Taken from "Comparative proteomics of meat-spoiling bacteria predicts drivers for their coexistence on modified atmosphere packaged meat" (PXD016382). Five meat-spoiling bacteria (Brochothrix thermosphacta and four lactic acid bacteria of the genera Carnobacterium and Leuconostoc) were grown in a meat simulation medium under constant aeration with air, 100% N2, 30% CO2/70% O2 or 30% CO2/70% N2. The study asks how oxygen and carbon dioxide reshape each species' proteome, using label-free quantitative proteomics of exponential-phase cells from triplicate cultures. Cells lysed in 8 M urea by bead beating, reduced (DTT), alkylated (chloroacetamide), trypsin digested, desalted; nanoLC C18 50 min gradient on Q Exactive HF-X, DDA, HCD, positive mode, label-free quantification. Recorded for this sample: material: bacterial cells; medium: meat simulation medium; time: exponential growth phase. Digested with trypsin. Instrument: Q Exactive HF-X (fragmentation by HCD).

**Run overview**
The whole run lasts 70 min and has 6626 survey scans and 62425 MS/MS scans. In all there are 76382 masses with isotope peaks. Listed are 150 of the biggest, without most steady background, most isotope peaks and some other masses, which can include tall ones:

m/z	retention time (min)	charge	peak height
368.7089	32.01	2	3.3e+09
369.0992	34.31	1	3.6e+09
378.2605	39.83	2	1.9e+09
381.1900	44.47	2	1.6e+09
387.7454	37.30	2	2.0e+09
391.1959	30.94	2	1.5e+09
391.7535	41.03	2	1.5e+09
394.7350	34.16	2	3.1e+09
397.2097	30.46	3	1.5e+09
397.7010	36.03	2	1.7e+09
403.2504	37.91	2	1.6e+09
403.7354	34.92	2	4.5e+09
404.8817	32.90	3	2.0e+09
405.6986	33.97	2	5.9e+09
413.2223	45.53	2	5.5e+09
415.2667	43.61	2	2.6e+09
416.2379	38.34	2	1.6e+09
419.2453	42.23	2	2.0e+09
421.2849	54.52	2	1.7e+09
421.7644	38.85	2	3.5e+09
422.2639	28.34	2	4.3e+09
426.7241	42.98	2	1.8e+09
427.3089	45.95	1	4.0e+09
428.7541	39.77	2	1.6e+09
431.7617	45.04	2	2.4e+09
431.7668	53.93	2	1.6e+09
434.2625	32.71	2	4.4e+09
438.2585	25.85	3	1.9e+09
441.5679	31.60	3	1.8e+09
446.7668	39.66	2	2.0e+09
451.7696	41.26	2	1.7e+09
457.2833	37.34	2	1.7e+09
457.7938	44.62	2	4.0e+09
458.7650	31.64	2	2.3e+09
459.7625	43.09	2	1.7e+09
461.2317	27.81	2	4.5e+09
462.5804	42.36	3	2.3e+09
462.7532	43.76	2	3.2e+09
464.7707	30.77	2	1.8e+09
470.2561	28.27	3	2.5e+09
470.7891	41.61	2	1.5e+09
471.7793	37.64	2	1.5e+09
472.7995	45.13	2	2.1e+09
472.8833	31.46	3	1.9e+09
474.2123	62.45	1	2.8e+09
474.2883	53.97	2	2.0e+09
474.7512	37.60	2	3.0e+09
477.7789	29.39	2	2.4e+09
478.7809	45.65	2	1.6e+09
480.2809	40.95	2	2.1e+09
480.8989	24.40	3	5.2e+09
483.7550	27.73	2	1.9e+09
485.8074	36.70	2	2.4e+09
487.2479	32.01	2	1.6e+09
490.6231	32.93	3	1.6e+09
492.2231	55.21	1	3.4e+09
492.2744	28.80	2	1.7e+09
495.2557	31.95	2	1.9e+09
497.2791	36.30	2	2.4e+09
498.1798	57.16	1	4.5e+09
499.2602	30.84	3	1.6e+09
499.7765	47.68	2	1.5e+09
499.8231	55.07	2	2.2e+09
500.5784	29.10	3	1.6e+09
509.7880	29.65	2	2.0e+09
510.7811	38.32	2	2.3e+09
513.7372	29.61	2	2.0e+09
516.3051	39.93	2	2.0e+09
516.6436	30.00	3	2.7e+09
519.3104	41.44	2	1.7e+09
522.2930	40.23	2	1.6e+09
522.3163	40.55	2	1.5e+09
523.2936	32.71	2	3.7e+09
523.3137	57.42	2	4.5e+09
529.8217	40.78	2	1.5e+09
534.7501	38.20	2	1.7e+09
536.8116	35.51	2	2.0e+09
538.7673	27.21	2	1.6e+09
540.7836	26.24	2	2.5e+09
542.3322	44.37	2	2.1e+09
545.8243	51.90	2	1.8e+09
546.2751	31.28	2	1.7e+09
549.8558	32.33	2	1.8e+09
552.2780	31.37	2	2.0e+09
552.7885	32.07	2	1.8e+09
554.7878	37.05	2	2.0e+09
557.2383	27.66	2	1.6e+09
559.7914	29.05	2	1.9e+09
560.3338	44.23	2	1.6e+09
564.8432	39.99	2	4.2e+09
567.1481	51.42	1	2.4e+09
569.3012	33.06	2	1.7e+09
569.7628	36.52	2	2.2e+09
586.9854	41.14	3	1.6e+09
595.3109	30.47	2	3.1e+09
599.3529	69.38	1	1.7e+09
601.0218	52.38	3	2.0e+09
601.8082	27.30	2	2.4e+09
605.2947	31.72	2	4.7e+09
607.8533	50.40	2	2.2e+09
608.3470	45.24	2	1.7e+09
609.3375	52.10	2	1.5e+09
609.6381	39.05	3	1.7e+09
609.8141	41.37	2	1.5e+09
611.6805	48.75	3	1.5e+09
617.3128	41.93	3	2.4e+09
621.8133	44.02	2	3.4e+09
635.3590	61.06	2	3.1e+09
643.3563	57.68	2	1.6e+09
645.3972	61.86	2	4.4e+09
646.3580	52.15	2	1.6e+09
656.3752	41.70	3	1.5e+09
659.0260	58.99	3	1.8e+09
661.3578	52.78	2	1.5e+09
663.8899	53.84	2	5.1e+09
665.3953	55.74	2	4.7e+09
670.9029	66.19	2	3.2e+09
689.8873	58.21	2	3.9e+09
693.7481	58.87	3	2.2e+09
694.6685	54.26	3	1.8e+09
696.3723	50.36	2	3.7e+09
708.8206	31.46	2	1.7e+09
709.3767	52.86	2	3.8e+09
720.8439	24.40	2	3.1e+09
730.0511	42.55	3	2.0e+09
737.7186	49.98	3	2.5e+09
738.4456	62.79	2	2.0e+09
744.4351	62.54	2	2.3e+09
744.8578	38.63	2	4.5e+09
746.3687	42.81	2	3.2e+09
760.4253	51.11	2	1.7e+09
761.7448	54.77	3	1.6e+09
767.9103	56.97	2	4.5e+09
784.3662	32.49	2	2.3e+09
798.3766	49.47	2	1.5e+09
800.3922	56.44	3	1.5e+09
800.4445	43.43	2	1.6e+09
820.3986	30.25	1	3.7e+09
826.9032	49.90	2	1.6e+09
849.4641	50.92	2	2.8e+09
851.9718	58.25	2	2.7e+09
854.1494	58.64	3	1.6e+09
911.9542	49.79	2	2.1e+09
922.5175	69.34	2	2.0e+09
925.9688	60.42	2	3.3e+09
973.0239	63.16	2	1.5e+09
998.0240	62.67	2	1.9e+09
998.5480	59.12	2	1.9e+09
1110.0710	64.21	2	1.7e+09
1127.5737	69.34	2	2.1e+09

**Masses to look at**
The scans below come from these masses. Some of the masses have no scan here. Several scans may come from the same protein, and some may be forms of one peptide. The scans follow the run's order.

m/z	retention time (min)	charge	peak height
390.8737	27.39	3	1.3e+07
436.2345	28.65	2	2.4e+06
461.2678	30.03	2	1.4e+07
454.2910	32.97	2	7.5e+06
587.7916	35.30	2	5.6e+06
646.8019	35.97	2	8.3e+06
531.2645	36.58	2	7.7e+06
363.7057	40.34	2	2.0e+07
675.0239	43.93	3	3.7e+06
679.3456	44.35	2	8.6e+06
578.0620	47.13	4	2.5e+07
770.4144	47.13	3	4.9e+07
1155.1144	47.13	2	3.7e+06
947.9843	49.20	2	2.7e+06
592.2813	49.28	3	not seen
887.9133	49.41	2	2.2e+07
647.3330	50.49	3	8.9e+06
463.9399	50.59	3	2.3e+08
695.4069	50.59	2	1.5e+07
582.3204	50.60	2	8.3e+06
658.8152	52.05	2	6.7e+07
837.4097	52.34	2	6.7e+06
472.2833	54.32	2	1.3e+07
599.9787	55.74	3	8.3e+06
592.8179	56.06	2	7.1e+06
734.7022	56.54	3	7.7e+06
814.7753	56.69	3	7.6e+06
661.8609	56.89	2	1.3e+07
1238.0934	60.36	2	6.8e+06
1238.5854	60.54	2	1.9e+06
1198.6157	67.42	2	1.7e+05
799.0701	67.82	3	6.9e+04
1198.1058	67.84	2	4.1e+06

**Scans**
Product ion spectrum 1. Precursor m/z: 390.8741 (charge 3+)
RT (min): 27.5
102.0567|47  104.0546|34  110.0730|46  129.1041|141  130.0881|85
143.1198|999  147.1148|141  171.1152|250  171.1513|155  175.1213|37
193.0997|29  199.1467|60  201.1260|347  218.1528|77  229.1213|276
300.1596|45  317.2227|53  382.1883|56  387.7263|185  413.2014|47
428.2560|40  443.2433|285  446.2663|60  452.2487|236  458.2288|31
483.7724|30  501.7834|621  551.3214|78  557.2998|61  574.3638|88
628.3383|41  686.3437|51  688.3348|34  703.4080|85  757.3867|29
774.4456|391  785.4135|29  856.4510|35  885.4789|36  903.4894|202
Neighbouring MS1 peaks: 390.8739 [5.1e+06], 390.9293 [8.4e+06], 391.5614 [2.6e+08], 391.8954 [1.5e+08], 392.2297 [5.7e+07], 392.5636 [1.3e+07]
Labelled peaks: 171.15 -> a2 | 147.11 -> y1 | 130.09 -> y1-NH3 | 199.15 -> b2 | 413.20 -> y7 2+ | 110.07 -> immonium H | 688.33 -> y6
Possible identities:
  VVFHTDNNPK: very likely, 90%
Source protein: Two-component system activity regulator YycH (yycH, A0AAW9K5I2)

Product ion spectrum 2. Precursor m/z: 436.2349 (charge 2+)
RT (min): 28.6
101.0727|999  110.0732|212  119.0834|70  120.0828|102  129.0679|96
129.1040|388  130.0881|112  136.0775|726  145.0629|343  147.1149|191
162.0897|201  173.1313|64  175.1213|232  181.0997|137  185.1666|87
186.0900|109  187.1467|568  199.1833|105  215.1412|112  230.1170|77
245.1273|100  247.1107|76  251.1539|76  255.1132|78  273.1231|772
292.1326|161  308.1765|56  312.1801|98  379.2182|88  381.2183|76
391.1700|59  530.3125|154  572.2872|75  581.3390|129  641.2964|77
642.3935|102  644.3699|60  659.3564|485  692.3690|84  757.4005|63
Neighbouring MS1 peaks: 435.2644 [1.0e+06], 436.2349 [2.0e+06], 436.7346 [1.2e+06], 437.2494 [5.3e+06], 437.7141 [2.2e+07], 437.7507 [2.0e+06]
Labelled peaks: none
Possible identities: none found

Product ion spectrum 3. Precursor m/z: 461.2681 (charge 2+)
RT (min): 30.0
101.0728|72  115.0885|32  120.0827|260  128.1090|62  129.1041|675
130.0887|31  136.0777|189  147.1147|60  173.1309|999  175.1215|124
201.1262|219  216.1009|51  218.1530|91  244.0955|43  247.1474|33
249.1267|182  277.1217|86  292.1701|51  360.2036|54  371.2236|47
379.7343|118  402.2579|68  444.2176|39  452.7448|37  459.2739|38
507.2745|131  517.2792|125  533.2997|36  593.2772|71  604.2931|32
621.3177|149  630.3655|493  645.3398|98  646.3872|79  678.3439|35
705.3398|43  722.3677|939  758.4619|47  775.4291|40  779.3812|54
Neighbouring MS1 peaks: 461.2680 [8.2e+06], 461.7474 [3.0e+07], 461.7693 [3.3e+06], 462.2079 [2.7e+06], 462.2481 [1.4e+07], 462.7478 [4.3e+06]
Labelled peaks: 630.37 -> y5 | 136.08 -> immonium Y | 517.28 -> y4 | 175.12 -> y1 | 379.73 -> y6 2+ | 101.07 -> immonium Q | 292.17 -> b2 | 758.46 -> y6 | 371.22 -> y6-NH3 2+
Possible identities:
  YKLDQVR: likely, 70%
Source protein: Dihydrofolate reductase family protein (RAK27_06735, A0AAW9JXI2), if the peptide is right

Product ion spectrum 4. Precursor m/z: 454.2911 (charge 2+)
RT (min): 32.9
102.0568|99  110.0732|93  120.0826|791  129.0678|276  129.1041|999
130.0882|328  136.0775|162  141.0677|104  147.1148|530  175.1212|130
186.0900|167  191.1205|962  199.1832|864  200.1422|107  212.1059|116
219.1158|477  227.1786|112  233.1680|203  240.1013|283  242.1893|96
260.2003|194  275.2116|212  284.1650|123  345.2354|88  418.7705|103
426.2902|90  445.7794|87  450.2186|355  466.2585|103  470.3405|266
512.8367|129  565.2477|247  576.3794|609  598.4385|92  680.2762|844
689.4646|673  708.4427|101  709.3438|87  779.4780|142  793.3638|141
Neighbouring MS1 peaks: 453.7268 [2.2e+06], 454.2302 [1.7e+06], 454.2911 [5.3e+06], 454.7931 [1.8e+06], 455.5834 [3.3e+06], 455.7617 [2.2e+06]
Labelled peaks: 129.10 -> y1-H2O | 191.12 -> a2 | 120.08 -> immonium F | 689.46 -> y6 | 576.38 -> y5 | 147.11 -> y1 | 219.12 -> b2 | 130.09 -> y1-NH3 | 275.21 -> y2 | 418.77 -> y7 2+ | 242.19 -> internal IK | 345.24 -> y6 2+ | 445.78 -> parent-NH3 2+
Possible identities:
  AFISTIKK: near certain, 99%
Source protein: Dihydrofolate reductase family protein (RAK27_06735, A0AAW9JXI2)

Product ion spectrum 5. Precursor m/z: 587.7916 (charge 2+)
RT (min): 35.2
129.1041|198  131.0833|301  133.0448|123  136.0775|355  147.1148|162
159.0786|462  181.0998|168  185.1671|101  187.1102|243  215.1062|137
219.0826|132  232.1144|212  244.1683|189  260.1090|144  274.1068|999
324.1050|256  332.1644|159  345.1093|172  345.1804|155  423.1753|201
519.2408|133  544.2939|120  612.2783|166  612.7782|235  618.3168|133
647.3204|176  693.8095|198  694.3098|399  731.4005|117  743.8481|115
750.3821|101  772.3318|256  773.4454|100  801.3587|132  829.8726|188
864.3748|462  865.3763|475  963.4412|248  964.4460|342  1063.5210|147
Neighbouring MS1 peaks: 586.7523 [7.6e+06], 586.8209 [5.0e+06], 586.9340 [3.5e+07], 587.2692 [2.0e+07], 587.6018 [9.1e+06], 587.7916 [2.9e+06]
Labelled peaks: 345.11 -> b3 | 618.32 -> y5 | 519.24 -> y4 | 731.40 -> y6
Possible identities:
  NN[+0.9840]DVLVKEEN: toss-up, 55%
  N[+0.9840]NDVLVKEEN: long shot, 15%
Source protein: Glycine--tRNA ligase alpha subunit (glyQ, A0AAW9JWU7), if the peptide is right

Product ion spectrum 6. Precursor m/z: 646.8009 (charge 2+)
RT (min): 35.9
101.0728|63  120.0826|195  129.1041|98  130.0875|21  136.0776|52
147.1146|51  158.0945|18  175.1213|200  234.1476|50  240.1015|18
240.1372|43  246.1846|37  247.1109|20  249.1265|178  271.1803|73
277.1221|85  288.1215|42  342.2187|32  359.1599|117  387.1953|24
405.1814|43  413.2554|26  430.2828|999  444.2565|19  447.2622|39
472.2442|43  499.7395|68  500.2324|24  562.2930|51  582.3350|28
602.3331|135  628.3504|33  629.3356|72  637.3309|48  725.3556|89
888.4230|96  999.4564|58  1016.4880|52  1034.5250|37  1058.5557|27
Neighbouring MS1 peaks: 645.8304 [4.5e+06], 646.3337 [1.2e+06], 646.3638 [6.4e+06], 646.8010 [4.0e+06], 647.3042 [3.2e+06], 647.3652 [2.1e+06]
Labelled peaks: 120.08 -> immonium F | 249.13 -> a2 | 129.10 -> y1-H2O | 888.42 -> y7 | 725.36 -> y6 | 277.12 -> b2 | 499.74 -> y8-H2O 2+ | 101.07 -> immonium Q | 999.46 -> y8-NH3 | 1016.49 -> y8 | 136.08 -> immonium Y | 147.11 -> y1 | 562.29 -> y5 | 234.15 -> y2 | 405.18 -> b3 | 447.26 -> y4 | 500.23 -> y8-NH3 2+ | 130.09 -> y1-NH3
Possible identities:
  FEQYYDNVSK: near certain, 99%
Source protein: Two-component system activity regulator YycH (yycH, A0AAW9K5I2)

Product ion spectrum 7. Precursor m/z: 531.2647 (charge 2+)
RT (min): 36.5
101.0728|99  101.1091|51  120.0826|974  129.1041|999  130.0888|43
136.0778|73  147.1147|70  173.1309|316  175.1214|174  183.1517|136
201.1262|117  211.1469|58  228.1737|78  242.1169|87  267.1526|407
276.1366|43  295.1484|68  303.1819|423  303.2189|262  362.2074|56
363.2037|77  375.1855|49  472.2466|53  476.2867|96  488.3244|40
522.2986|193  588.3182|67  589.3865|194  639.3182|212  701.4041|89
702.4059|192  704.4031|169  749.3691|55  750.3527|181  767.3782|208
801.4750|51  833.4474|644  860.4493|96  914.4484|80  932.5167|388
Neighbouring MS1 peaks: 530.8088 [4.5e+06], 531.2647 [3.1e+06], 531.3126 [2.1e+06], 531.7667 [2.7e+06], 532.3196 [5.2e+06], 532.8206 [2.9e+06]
Labelled peaks: 129.10 -> y1-H2O | 120.08 -> immonium F | 267.15 -> a2 | 639.32 -> y5 | 767.38 -> y6 | 750.35 -> y6-NH3 | 101.07 -> immonium Q | 914.45 -> y7 | 136.08 -> immonium Y | 147.11 -> y1 | 295.15 -> b2 | 362.21 -> y3 | 749.37 -> y6-H2O | 101.11 -> immonium K | 375.19 -> y6-H2O 2+ | 130.09 -> y1-NH3
Possible identities:
  FFQYNNTK: near certain, 99%
Source protein: Two-component system activity regulator YycH (yycH, A0AAW9K5I2)
Looks chimeric with: KVEDILTSR, 2+, precursor 530.81. Ions: 175.12 -> y1 | 228.17 -> b2 | 363.20 -> y3 | 472.25 -> b4 | 476.29 -> y4 | 704.40 -> y6 | 833.45 -> y7 | 932.52 -> y8

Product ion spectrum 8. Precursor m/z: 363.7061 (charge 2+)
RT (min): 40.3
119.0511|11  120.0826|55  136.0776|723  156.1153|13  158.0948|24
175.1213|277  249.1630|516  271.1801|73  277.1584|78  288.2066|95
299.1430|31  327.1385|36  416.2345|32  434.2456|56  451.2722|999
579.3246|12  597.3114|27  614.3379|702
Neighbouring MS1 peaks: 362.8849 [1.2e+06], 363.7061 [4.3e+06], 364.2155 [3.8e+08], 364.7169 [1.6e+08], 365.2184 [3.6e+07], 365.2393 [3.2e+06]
Labelled peaks: none
Possible identities: not identified

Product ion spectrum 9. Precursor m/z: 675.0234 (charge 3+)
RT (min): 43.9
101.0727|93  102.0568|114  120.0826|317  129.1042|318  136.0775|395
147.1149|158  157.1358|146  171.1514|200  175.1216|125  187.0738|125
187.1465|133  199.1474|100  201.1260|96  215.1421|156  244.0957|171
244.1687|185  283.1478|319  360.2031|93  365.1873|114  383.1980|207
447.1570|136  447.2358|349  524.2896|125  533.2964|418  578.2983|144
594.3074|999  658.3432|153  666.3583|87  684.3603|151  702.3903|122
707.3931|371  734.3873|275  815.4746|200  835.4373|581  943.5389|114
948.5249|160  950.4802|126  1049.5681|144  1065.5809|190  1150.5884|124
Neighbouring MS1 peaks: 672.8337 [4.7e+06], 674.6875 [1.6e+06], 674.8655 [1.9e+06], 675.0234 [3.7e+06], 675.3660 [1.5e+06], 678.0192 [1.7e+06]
Labelled peaks: 594.31 -> y5 | 707.39 -> y6 | 447.24 -> y4 | 120.08 -> immonium F | 815.47 -> b8 | 658.34 -> b12 2+ | 950.48 -> y8 | 175.12 -> y1 | 702.39 -> b7 | 102.06 -> immonium E | 943.54 -> b9 | 101.07 -> immonium Q | 360.20 -> y3
Possible identities:
  KTGINSTLQENEIFSANR via the M+1 peak: near certain, 99%
Source protein: Two-component system activity regulator YycH (yycH, A0AAW9K5I2)

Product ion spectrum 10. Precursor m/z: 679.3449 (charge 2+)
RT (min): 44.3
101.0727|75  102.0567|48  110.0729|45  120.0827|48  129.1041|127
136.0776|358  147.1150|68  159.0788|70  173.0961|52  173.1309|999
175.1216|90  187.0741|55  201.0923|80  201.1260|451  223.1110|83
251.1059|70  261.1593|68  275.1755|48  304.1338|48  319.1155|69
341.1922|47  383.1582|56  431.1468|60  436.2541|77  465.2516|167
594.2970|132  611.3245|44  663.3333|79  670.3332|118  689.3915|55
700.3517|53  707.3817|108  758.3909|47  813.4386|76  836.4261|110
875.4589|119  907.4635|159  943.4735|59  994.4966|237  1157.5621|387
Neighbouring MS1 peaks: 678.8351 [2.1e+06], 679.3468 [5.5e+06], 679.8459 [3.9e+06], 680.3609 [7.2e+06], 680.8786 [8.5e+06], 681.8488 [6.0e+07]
Labelled peaks: 173.13 -> a2 | 201.13 -> b2 | 1157.56 -> y10 | 136.08 -> immonium Y | 994.50 -> y9 | 465.25 -> y4 | 907.46 -> y8 | 594.30 -> y5 | 129.10 -> y1-H2O | 670.33 -> parent-H2O 2+ | 836.43 -> y7 | 707.38 -> y6 | 223.11 -> internal YS-CO | 251.11 -> internal YS | 159.08 -> internal SA | 147.12 -> y1 | 261.16 -> y2 | 187.07 -> internal EG | 120.08 -> immonium F | 102.06 -> immonium E
Possible identities:
  TVYSAEIEGFNK: near certain, 99%
Source protein: Two-component system activity regulator YycH (yycH, A0AAW9K5I2)

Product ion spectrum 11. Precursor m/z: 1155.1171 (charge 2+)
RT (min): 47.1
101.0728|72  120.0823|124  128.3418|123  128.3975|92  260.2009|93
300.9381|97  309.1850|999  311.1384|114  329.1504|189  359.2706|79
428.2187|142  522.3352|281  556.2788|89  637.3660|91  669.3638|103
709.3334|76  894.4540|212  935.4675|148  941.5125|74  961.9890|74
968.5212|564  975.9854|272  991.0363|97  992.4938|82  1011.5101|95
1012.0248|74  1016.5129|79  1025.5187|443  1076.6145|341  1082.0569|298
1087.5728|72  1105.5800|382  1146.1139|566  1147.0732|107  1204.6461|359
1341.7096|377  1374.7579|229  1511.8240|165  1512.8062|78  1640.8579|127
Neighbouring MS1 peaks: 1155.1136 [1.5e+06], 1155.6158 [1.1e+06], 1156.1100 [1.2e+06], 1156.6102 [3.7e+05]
Labelled peaks: 1146.11 -> parent-H2O 2+ | 968.52 -> y8 | 1025.52 -> b18 2+ | 1105.58 -> b10 | 1341.71 -> b12 | 1204.65 -> b11 | 1082.06 -> b19 2+ | 522.34 -> y4 | 975.99 -> b17 2+ | 1374.76 -> y12 | 894.45 -> b16 2+ | 329.15 -> b3 | 1511.82 -> y13 | 935.47 -> b8 | 428.22 -> b4 | 1640.86 -> y14 | 311.14 -> b3-H2O | 669.36 -> b6 | 991.04 -> y17 2+ | 260.20 -> y2 | 637.37 -> y5 | 556.28 -> b5 | 992.49 -> b9 | 359.27 -> y3 | 1016.51 -> b18-H2O 2+ | 709.33 -> internal PAYDYV | 941.51 -> y16 2+ | 1087.57 -> b10-H2O | 101.07 -> immonium Q
Possible identities:
  EAQVQIEHGLVHPAYDYVLK: near certain, 99%
Source protein: Glycine--tRNA ligase alpha subunit (glyQ, A0AAW9JWU7)

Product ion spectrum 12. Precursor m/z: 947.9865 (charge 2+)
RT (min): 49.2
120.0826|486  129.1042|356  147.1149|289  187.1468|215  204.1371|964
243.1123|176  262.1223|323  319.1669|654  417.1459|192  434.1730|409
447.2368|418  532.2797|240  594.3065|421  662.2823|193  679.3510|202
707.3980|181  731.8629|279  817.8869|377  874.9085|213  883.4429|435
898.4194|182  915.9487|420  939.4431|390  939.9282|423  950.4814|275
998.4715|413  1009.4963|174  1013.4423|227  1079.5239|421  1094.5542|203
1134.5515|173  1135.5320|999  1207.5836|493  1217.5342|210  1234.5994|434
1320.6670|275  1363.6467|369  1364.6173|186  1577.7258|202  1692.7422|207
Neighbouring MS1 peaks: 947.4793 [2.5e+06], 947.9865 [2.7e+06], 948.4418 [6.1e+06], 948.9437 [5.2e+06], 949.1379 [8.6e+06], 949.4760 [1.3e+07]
Labelled peaks: 1207.58 -> y10 | 120.08 -> immonium F | 594.31 -> y5 | 1079.52 -> y9 | 447.24 -> y4 | 950.48 -> y8 | 1320.67 -> y11 | 707.40 -> y6
Possible identities:
  TGINSTLQENEIFSANR via the M+1 peak: very likely, 90%
Source protein: Two-component system activity regulator YycH (yycH, A0AAW9K5I2)

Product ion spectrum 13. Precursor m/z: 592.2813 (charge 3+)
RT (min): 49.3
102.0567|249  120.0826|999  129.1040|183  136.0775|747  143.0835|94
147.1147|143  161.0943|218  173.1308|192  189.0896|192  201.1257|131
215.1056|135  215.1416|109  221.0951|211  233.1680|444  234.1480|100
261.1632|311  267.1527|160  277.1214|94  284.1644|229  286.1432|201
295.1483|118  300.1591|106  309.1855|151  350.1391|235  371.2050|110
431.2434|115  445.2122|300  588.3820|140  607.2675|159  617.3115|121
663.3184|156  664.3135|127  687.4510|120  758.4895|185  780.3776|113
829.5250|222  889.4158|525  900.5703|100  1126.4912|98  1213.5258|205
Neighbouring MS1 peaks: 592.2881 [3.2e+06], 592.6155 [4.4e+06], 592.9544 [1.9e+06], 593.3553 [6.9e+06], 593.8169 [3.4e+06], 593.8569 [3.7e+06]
Labelled peaks: 120.08 -> immonium F | 136.08 -> immonium Y | 889.42 -> y7 | 233.17 -> internal IF-CO | 261.16 -> internal IF | 445.21 -> y7 2+ | 102.06 -> immonium E | 350.14 -> b3 | 221.10 -> b2 | 129.10 -> y1-H2O | 267.15 -> internal FF-CO | 663.32 -> y5 | 147.11 -> y1 | 295.15 -> internal FF | 371.21 -> y3 | 300.16 -> internal GEI | 234.15 -> y2 | 277.12 -> internal FE
Possible identities:
  YGEIFFEPEYEHSK: near certain, 99%
Source protein: Glycine--tRNA ligase alpha subunit (glyQ, A0AAW9JWU7)
Looks chimeric with: TSLFLSGDSSYADHFK, 3+, precursor 592.29. Ions: 189.09 -> b2 | 431.24 -> y3 | 617.31 -> y5 | 780.38 -> y6 | 1126.49 -> y10 | 1213.53 -> y11

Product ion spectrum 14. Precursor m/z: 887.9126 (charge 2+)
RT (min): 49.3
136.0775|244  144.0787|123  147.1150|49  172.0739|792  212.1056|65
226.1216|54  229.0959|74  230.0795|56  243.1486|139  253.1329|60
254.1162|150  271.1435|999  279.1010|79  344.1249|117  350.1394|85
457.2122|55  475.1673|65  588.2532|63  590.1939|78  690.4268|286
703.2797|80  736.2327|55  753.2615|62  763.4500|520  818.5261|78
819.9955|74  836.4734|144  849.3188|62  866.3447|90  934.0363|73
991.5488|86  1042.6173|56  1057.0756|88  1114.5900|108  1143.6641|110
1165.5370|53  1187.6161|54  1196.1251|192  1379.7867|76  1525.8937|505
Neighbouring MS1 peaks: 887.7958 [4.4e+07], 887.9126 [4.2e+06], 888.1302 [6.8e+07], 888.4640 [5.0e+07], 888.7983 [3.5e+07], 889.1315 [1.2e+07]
Labelled peaks: 136.08 -> immonium Y | 350.14 -> b3 | 1165.54 -> y9 | 147.12 -> y1
Possible identities:
  YGEIFFEPEYEHSK: toss-up, 60%
Source protein: Glycine--tRNA ligase alpha subunit (glyQ, A0AAW9JWU7), if the peptide is right

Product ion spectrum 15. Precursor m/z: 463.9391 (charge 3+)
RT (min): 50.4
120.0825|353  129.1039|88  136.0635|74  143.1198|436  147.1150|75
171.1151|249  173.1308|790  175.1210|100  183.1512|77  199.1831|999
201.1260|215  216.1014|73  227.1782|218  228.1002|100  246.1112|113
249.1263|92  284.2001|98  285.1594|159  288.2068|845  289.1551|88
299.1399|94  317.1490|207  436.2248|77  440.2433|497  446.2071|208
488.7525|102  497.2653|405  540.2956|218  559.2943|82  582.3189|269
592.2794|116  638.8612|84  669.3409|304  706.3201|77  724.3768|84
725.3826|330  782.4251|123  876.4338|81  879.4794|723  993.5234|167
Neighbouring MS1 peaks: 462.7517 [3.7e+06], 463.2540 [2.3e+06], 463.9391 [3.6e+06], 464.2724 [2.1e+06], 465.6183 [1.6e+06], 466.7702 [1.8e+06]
Labelled peaks: 199.18 -> a2 | 288.21 -> y2 | 879.48 -> y7 | 440.24 -> y7 2+ | 143.12 -> internal LG-CO | 497.27 -> y8 2+ | 669.34 -> y5 | 582.32 -> y10 2+ | 171.12 -> internal LG | 227.18 -> b2 | 540.30 -> y4 | 993.52 -> y8 | 285.16 -> internal GIN | 782.43 -> y6 | 592.28 -> internal PLEHD | 488.75 -> y8-NH3 2+ | 175.12 -> y1 | 284.20 -> b3 | 638.86 -> y11 2+
Possible identities:
  LLGINPLEHDIR: near certain, 99%
Source protein: Glycine--tRNA ligase alpha subunit (glyQ, A0AAW9JWU7)

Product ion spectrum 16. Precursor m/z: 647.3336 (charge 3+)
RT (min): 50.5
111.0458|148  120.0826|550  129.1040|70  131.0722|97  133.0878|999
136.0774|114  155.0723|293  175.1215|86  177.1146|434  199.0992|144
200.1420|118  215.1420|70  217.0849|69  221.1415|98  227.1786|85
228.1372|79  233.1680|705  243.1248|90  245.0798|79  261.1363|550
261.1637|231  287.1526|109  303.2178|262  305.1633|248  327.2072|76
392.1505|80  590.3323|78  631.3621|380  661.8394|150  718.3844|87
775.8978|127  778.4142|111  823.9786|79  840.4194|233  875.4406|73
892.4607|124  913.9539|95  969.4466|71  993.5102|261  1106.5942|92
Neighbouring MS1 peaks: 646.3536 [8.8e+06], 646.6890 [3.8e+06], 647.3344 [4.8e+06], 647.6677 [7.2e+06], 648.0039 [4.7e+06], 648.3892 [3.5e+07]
Labelled peaks: 233.17 -> a2 | 120.08 -> immonium F | 303.22 -> y2 | 993.51 -> y9 | 840.42 -> y15 2+ | 261.16 -> b2 | 661.84 -> y12 2+ | 775.90 -> y14 2+ | 892.46 -> y8 | 778.41 -> y7 | 913.95 -> y16 2+ | 1106.59 -> y10 | 718.38 -> y13 2+ | 175.12 -> y1 | 392.15 -> internal FED | 245.08 -> internal ED | 590.33 -> y5 | 875.44 -> y8-NH3 | 215.14 -> internal IT | 217.08 -> internal SE
Possible identities:
  LFEDLSEITNSTTADKR: near certain, 99%
Source protein: Two-component system activity regulator YycH (yycH, A0AAW9K5I2)

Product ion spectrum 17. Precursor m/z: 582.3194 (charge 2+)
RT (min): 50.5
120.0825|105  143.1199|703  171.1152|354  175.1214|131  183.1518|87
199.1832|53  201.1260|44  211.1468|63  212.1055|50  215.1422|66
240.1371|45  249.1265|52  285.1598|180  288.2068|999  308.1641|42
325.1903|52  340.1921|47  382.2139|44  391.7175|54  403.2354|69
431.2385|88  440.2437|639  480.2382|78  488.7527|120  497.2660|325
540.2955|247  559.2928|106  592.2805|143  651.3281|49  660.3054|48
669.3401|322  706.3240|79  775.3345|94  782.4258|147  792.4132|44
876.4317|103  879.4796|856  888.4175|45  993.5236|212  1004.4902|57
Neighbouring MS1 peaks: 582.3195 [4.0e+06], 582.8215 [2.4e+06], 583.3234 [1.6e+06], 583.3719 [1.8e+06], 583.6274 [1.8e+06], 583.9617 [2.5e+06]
Relative to scan 15, this peptide measures about 226.17 Da lighter. The two peak together, so the shorter may have broken off the longer in the ion source. The peaks in common include that scan's y2, y4, y5, y6, y7, y7 2+, y8 and y8 2+.
Labelled peaks: 288.21 -> y2 | 879.48 -> y7 | 143.12 -> a2 | 440.24 -> y7 2+ | 171.12 -> b2 | 497.27 -> y8 2+ | 669.34 -> y5 | 540.30 -> y4 | 993.52 -> y8 | 285.16 -> b3 | 782.43 -> y6 | 592.28 -> internal PLEHD | 175.12 -> y1 | 488.75 -> y8-NH3 2+ | 876.43 -> b8 | 431.24 -> y7-H2O 2+ | 183.15 -> internal PL-CO | 403.24 -> y3 | 211.15 -> internal PL | 391.72 -> y6 2+ | 325.19 -> internal INP | 212.11 -> internal NP | 651.33 -> y5-H2O | 340.19 -> internal PLE | 382.21 -> b4
Possible identities:
  GINPLEHDIR: near certain, 99%
Source protein: Glycine--tRNA ligase alpha subunit (glyQ, A0AAW9JWU7)

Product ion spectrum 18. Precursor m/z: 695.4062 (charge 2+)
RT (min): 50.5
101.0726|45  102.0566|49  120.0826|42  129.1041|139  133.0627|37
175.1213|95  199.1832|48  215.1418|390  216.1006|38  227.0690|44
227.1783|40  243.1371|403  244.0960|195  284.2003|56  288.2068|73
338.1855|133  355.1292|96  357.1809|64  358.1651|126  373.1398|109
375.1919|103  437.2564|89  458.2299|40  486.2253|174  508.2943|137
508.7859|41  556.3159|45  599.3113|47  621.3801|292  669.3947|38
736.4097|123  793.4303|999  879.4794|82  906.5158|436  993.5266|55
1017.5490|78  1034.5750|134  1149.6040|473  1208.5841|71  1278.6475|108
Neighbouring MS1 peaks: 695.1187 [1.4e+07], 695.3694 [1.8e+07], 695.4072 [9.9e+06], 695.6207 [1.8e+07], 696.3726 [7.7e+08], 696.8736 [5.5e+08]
Same neutral mass as scan 15, in a different charge state and at about the same time. Recurring here: that scan's b2, b3, y1, y2, y7 and y8.
Labelled peaks: 175.12 -> y1 | 879.48 -> y7 | 288.21 -> y2 | 284.20 -> b3 | 993.53 -> y8 | 102.06 -> immonium E | 199.18 -> a2 | 227.18 -> b2
Possible identities:
  LLGINPLEHDIR: very likely, 90%
Source protein: Glycine--tRNA ligase alpha subunit (glyQ, A0AAW9JWU7)
Looks chimeric with: IEDQLGDLAVYR, 2+, precursor 696.37. Ions: 243.14 -> b2 | 338.19 -> y2 | 358.17 -> b3 | 437.26 -> y3 | 486.23 -> b4 | 508.29 -> y4 | 599.31 -> b5 | 621.38 -> y5 | 736.41 -> y6 | 793.43 -> y7 | 906.52 -> y8 | 1034.58 -> y9 | 1149.60 -> y10 | 1278.65 -> y11

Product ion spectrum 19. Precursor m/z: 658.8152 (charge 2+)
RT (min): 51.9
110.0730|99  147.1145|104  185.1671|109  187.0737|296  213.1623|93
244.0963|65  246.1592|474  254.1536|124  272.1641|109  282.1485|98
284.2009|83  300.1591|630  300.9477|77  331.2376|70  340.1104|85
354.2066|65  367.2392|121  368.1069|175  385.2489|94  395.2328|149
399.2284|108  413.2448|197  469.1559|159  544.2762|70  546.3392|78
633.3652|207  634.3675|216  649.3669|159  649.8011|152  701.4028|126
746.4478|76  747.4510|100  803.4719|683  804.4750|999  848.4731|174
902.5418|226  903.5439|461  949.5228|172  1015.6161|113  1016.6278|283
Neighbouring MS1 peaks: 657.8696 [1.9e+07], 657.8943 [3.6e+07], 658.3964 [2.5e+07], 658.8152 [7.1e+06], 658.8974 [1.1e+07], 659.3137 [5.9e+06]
Labelled peaks: 300.16 -> internal LDA | 246.16 -> y2 | 413.24 -> internal LLDA | 368.11 -> b3 | 848.47 -> y7 | 949.52 -> y8 | 469.16 -> b4 | 701.40 -> y6 | 110.07 -> immonium H | 340.11 -> a3
Possible identities:
  C[+39.9949]SHTFNLLDAR: toss-up, 40%
Source protein: Glycine--tRNA ligase alpha subunit (glyQ, A0AAW9JWU7), if the peptide is right

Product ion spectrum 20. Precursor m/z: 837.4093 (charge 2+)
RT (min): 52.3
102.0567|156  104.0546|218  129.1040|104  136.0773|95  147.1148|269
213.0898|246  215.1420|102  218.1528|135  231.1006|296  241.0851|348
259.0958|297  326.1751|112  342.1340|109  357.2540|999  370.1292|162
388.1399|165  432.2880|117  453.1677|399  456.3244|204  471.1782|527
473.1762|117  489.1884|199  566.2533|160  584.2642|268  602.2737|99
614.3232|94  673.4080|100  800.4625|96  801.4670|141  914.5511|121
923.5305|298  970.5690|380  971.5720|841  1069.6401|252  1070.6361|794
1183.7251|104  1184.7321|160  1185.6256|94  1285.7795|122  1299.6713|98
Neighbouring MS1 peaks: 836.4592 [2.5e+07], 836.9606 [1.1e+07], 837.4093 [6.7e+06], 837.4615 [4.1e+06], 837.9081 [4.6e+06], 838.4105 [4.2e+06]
Labelled peaks: 923.53 -> y9 | 147.11 -> y1 | 104.05 -> immonium M | 102.06 -> immonium E | 218.15 -> y2 | 432.29 -> y4 | 129.10 -> y1-H2O | 1299.67 -> y12 | 136.08 -> immonium Y | 1185.63 -> y11
Possible identities:
  GGMENDFGGTYLTIAK: very likely, 90%
Source protein: Two-component system activity regulator YycH (yycH, A0AAW9K5I2)

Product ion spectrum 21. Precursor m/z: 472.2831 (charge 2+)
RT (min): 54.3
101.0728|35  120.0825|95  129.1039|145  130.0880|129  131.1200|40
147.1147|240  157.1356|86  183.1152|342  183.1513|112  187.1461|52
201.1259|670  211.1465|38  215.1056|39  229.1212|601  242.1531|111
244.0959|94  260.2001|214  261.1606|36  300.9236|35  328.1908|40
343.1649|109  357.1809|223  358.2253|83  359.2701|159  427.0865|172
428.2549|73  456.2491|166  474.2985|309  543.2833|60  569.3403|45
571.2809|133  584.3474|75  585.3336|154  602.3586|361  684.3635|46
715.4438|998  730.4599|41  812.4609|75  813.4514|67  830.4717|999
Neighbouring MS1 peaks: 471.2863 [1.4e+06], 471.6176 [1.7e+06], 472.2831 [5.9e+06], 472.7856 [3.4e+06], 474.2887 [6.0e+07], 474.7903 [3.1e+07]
Labelled peaks: 830.47 -> y7 | 715.44 -> y6 | 201.13 -> a2 | 229.12 -> b2 | 602.36 -> y5 | 474.30 -> y4 | 147.11 -> y1 | 357.18 -> internal DLQ | 260.20 -> y2 | 456.25 -> internal LQDV | 359.27 -> y3 | 585.33 -> y5-NH3 | 129.10 -> y1-H2O | 130.09 -> y1-NH3 | 242.15 -> internal LQ | 343.16 -> internal QDV | 244.10 -> internal QD | 358.23 -> y6 2+ | 812.46 -> y7-H2O | 584.35 -> y5-H2O | 813.45 -> y7-NH3 | 684.36 -> b6 | 328.19 -> internal DVL | 215.11 -> internal DV | 101.07 -> immonium Q
Possible identities:
  LDLQDVLK: near certain, 99%
Source protein: Two-component system activity regulator YycH (yycH, A0AAW9K5I2)

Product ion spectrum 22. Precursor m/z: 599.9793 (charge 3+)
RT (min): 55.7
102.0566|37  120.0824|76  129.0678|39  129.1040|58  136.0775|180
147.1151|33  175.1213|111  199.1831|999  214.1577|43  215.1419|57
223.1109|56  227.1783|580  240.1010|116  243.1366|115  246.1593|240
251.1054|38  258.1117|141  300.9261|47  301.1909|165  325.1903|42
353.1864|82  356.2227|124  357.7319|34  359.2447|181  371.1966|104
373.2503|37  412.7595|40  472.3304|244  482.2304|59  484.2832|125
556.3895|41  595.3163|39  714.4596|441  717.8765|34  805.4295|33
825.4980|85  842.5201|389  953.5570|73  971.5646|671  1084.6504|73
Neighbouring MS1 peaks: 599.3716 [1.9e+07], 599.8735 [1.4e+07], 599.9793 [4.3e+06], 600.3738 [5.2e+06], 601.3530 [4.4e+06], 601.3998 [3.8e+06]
Labelled peaks: 136.08 -> immonium Y | 301.19 -> y3 | 120.08 -> immonium F | 129.10 -> y1-H2O | 223.11 -> a2 | 251.11 -> b2 | 102.06 -> immonium E | 717.88 -> y12 2+ | 147.12 -> y1
Possible identities:
  YSISELKDFEVWPGK: very likely, 90%
Source protein: Two-component system activity regulator YycH (yycH, A0AAW9K5I2)

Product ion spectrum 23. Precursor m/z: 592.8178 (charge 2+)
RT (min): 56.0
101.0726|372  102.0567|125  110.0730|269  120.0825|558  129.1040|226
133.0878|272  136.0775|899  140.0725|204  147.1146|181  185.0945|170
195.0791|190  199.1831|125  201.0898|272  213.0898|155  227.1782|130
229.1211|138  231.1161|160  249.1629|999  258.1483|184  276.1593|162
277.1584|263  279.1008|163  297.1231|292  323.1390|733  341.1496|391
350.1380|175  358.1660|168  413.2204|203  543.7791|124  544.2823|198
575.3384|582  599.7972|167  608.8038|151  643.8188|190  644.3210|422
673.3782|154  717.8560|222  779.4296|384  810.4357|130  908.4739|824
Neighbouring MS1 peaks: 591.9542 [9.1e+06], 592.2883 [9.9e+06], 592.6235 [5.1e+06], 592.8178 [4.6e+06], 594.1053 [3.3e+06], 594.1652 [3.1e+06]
Labelled peaks: 249.16 -> a2 | 136.08 -> immonium Y | 908.47 -> y8 | 575.34 -> y5 | 120.08 -> immonium F | 779.43 -> y7 | 277.16 -> b2
Possible identities:
  YIEGFPVFGR: very likely, 90%
Source protein: Two-component system activity regulator YycH (yycH, A0AAW9K5I2)

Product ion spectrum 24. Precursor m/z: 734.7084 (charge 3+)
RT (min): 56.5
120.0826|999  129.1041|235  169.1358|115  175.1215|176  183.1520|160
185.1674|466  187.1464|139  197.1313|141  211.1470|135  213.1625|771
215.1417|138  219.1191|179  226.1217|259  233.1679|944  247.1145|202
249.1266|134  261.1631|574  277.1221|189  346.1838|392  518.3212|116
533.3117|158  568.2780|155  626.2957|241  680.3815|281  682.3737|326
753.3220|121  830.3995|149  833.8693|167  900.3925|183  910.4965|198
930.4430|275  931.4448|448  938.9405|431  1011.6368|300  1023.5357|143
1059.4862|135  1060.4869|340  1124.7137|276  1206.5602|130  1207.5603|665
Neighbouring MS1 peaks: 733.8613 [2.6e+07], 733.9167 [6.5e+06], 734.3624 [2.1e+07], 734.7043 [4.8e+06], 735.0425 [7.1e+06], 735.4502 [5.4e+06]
Labelled peaks: 120.08 -> immonium F | 213.16 -> b2 | 185.17 -> a2 | 938.94 -> y16 2+ | 626.30 -> y16 3+ | 900.39 -> y7 | 175.12 -> y1 | 833.87 -> y14 2+ | 753.32 -> y6
Possible identities:
  IVIPLNESGEIHFFDDNSR: very likely, 90%
Source protein: Two-component system activity regulator YycH (yycH, A0AAW9K5I2)
Looks chimeric with: FLFETNFYTER, 2+, precursor 733.86. Ions: 261.16 -> b2 | 568.28 -> y4 | 930.44 -> y7 | 1059.49 -> y8 | 1206.56 -> y9

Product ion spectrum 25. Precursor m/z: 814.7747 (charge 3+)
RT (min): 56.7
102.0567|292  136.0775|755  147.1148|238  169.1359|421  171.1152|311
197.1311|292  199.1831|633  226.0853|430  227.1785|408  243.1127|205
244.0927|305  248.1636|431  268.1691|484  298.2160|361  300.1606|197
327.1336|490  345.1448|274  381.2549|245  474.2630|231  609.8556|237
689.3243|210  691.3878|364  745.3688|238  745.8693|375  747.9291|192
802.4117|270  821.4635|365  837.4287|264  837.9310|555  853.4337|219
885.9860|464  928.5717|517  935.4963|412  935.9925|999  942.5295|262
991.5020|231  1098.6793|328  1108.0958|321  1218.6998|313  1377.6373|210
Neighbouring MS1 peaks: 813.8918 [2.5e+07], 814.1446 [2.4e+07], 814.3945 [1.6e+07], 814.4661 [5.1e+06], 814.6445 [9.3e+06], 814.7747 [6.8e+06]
Labelled peaks: 136.08 -> immonium Y | 885.99 -> y15 2+ | 248.16 -> y2 | 821.46 -> y14 2+ | 691.39 -> y12 2+ | 1218.70 -> y11 | 171.12 -> b2 | 102.06 -> immonium E | 942.53 -> y16 2+ | 147.11 -> y1 | 609.86 -> y11 2+ | 300.16 -> b3 | 747.93 -> y13 2+
Possible identities:
  LGEGNSLEFIYPTARPFSTLTK via the M+1 peak: very likely, 90%
Source protein: Two-component system activity regulator YycH (yycH, A0AAW9K5I2)

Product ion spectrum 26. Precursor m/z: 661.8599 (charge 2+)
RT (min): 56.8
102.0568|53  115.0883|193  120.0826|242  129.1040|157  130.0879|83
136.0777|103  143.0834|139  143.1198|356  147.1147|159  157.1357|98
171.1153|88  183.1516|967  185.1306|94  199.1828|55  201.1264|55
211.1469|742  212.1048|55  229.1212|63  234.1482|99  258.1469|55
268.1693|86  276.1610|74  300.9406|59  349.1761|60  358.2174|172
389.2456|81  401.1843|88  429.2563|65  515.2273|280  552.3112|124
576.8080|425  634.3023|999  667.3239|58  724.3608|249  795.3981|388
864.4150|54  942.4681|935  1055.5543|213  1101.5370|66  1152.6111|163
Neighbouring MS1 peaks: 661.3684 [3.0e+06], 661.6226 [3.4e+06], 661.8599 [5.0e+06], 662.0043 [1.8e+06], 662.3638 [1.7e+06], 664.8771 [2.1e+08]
Labelled peaks: 183.15 -> internal IP-CO | 942.47 -> y8 | 211.15 -> internal IP | 576.81 -> y10 2+ | 795.40 -> y7 | 143.12 -> a2 | 724.36 -> y6 | 120.08 -> immonium F | 1055.55 -> y9 | 358.22 -> internal PLF | 1152.61 -> y10 | 147.11 -> y1 | 129.10 -> y1-H2O | 552.31 -> y4 | 136.08 -> immonium Y | 171.12 -> b2 | 268.17 -> b3 | 130.09 -> y1-NH3 | 389.25 -> y3 | 276.16 -> y2 | 429.26 -> internal PLFA | 258.15 -> y2-H2O | 102.06 -> immonium E
Possible identities:
  GIPLFAGDYLEK: near certain, 99%
Source protein: Dihydrofolate reductase family protein (RAK27_06735, A0AAW9JXI2)

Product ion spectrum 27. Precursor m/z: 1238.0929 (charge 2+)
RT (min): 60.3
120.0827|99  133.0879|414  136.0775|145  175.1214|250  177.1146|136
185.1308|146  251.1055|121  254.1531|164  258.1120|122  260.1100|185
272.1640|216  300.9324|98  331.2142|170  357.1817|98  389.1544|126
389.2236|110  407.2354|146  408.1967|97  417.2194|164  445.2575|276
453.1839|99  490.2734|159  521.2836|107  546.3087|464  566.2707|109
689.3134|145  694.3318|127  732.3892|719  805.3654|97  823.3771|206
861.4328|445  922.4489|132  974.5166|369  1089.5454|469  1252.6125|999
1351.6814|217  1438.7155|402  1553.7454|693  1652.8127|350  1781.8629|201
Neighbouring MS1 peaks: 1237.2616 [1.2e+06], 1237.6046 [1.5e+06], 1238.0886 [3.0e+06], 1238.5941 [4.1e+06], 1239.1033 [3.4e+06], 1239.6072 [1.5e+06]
Labelled peaks: 1252.61 -> y10 | 732.39 -> y6 | 1553.75 -> y13 | 1089.55 -> y9 | 546.31 -> y5 | 861.43 -> y7 | 1438.72 -> y12 | 974.52 -> y8 | 1652.81 -> y14 | 445.26 -> y4 | 175.12 -> y1 | 1351.68 -> y11 | 272.16 -> b3 | 823.38 -> b7 | 1781.86 -> y15 | 260.11 -> internal MQ | 331.21 -> y3 | 254.15 -> b3-H2O | 417.22 -> b4-H2O | 185.13 -> b2 | 136.08 -> immonium Y | 922.45 -> b8 | 694.33 -> b6 | 389.15 -> internal MQE | 258.11 -> internal QE | 251.11 -> internal SY | 566.27 -> b5 | 453.18 -> internal ASYM | 357.18 -> internal QEV | 805.37 -> b7-H2O
Possible identities:
  LASYMQEVDSVYDLEWTNGVR: near certain, 99%
Source protein: Glycine--tRNA ligase alpha subunit (glyQ, A0AAW9JWU7)

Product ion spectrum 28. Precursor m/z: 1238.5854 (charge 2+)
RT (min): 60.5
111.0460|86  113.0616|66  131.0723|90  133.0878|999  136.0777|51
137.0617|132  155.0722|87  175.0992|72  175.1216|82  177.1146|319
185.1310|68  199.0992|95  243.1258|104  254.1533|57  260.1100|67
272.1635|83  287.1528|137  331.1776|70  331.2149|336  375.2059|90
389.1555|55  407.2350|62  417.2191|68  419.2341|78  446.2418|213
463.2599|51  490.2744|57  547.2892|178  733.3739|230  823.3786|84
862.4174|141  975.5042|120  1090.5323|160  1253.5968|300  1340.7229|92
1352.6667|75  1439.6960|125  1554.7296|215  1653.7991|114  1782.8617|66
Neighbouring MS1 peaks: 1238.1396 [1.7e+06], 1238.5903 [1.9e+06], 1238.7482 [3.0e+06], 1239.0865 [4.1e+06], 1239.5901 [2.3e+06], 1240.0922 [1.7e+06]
Relative to scan 27, the neutral mass is about 0.98 Da heavier. Shared peaks include that scan's b2, b3, b7, y1 and y3. Moved by the same mass: that scan's y4 to 446.24, y5 to 547.29, y6 to 733.37, y7 to 862.42, y8 to 975.50.
Labelled peaks: 331.21 -> y3 | 1253.60 -> y10 | 733.37 -> y6 | 1554.73 -> y13 | 446.24 -> y4 | 547.29 -> y5 | 1090.53 -> y9 | 862.42 -> y7 | 1439.70 -> y12 | 975.50 -> y8 | 1653.80 -> y14 | 823.38 -> b7 | 272.16 -> b3 | 175.12 -> y1 | 1352.67 -> y11 | 185.13 -> b2 | 417.22 -> b4-H2O | 260.11 -> internal MQ | 254.15 -> b3-H2O | 389.16 -> internal MQE | 136.08 -> immonium Y
Possible identities:
  LASYMQEVDSVYDLEWTN[+0.9840]GVR: near certain, 99%
Source protein: Glycine--tRNA ligase alpha subunit (glyQ, A0AAW9JWU7)

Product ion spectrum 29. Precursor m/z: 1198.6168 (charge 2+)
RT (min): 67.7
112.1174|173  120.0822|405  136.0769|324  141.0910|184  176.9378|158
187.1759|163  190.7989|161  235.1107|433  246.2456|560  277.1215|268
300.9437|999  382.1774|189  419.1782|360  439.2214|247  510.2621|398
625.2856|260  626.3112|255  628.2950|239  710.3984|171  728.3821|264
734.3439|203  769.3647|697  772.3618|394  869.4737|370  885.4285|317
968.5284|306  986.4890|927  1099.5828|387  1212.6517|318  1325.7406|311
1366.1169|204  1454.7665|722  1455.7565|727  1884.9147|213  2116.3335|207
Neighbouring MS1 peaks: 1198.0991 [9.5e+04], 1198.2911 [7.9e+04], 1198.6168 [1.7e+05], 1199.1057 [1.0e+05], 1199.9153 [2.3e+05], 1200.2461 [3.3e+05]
Labelled peaks: 986.49 -> y8 | 1454.77 -> y12 | 235.11 -> b2 | 120.08 -> immonium F | 510.26 -> y4 | 772.36 -> y6 | 1099.58 -> y9 | 136.08 -> immonium Y | 1212.65 -> y10 | 885.43 -> y7 | 1325.74 -> y11 | 277.12 -> internal FE | 625.29 -> y5 | 439.22 -> y3 | 382.18 -> b3
Possible identities:
  YAFETSNQELLLTLFDAYEK via the M+1 peak: very likely, 85%
Source protein: Glycine--tRNA ligase alpha subunit (glyQ, A0AAW9JWU7)

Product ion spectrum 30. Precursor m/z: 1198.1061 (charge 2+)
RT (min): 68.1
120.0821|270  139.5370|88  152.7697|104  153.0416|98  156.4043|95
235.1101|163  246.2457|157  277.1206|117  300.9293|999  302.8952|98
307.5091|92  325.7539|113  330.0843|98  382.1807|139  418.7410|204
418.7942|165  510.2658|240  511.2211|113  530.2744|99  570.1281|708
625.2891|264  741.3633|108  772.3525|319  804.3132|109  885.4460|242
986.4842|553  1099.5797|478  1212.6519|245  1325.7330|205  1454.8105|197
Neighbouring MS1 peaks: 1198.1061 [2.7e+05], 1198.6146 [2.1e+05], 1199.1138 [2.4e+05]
Labelled peaks: 986.48 -> y8 | 1099.58 -> y9 | 772.35 -> y6 | 120.08 -> immonium F | 625.29 -> y5 | 1212.65 -> y10 | 885.45 -> y7 | 510.27 -> y4 | 1325.73 -> y11 | 1454.81 -> y12 | 235.11 -> b2 | 382.18 -> b3 | 277.12 -> internal FE | 511.22 -> b4
Possible identities:
  YAFETSNQELLLTLFDAYEK: near certain, 99%
Source protein: Glycine--tRNA ligase alpha subunit (glyQ, A0AAW9JWU7)

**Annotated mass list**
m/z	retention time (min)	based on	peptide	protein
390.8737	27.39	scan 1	VVFHTDNNPK	yycH
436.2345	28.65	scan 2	unknown	-
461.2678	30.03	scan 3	YKLDQVR (uncertain)	Dihydrofolate reductase family protein (A0AAW9JXI2), if the peptide is right
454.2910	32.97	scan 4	AFISTIKK	Dihydrofolate reductase family protein (A0AAW9JXI2)
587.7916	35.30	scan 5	NN[+0.9840]DVLVKEEN (uncertain)	glyQ, if the peptide is right
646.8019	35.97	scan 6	FEQYYDNVSK	yycH
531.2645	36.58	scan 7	FFQYNNTK	yycH
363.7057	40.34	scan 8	unknown	-
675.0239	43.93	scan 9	KTGINSTLQENEIFSANR via the M+1 peak	yycH
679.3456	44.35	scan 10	TVYSAEIEGFNK	yycH
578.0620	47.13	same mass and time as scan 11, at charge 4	EAQVQIEHGLVHPAYDYVLK	glyQ
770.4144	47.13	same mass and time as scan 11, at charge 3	EAQVQIEHGLVHPAYDYVLK	glyQ
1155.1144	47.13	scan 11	EAQVQIEHGLVHPAYDYVLK	glyQ
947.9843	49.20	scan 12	TGINSTLQENEIFSANR via the M+1 peak	yycH
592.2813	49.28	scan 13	YGEIFFEPEYEHSK	glyQ
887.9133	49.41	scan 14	YGEIFFEPEYEHSK (uncertain)	glyQ, if the peptide is right
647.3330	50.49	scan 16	LFEDLSEITNSTTADKR	yycH
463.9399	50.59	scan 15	LLGINPLEHDIR	glyQ
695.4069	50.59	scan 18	LLGINPLEHDIR	glyQ
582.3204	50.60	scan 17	GINPLEHDIR	glyQ
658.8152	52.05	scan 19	C[+39.9949]SHTFNLLDAR (only a guess)	glyQ, if the peptide is right
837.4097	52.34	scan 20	GGMENDFGGTYLTIAK	yycH
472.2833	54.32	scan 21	LDLQDVLK	yycH
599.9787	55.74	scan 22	YSISELKDFEVWPGK	yycH
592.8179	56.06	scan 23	YIEGFPVFGR	yycH
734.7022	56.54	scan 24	IVIPLNESGEIHFFDDNSR	yycH
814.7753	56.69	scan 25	LGEGNSLEFIYPTARPFSTLTK via the M+1 peak	yycH
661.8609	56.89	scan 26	GIPLFAGDYLEK	Dihydrofolate reductase family protein (A0AAW9JXI2)
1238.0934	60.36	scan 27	LASYMQEVDSVYDLEWTNGVR	glyQ
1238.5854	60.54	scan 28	LASYMQEVDSVYDLEWTN[+0.9840]GVR	glyQ
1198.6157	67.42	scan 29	YAFETSNQELLLTLFDAYEK via the M+1 peak	glyQ
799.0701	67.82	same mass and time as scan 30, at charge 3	YAFETSNQELLLTLFDAYEK	glyQ
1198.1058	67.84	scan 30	YAFETSNQELLLTLFDAYEK	glyQ

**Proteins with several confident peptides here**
- Scans 1, 6, 7, 9, 10, 12, 16, 20, 21, 22, 23, 24 and 25: 13 peptides of Two-component system activity regulator YycH (yycH, A0AAW9K5I2). These scans cover residues 42-69, 107-128, 145-175, 230-256, 277-299, 302-309 and 317-342 of its 447 residues.
- Scans 4 and 26: 2 peptides of Dihydrofolate reductase family protein (RAK27_06735, A0AAW9JXI2). These scans cover residues 96-103 and 142-153 of its 174 residues. Scan 3 may belong here too.
- Scans 11, 13, 15, 17, 18, 27, 28, 29 and 30: 6 peptides of Glycine--tRNA ligase alpha subunit (glyQ, A0AAW9JWU7). These scans cover residues 102-113 and 168-242 of its 303 residues. Scans 5, 14 and 19 may belong here too.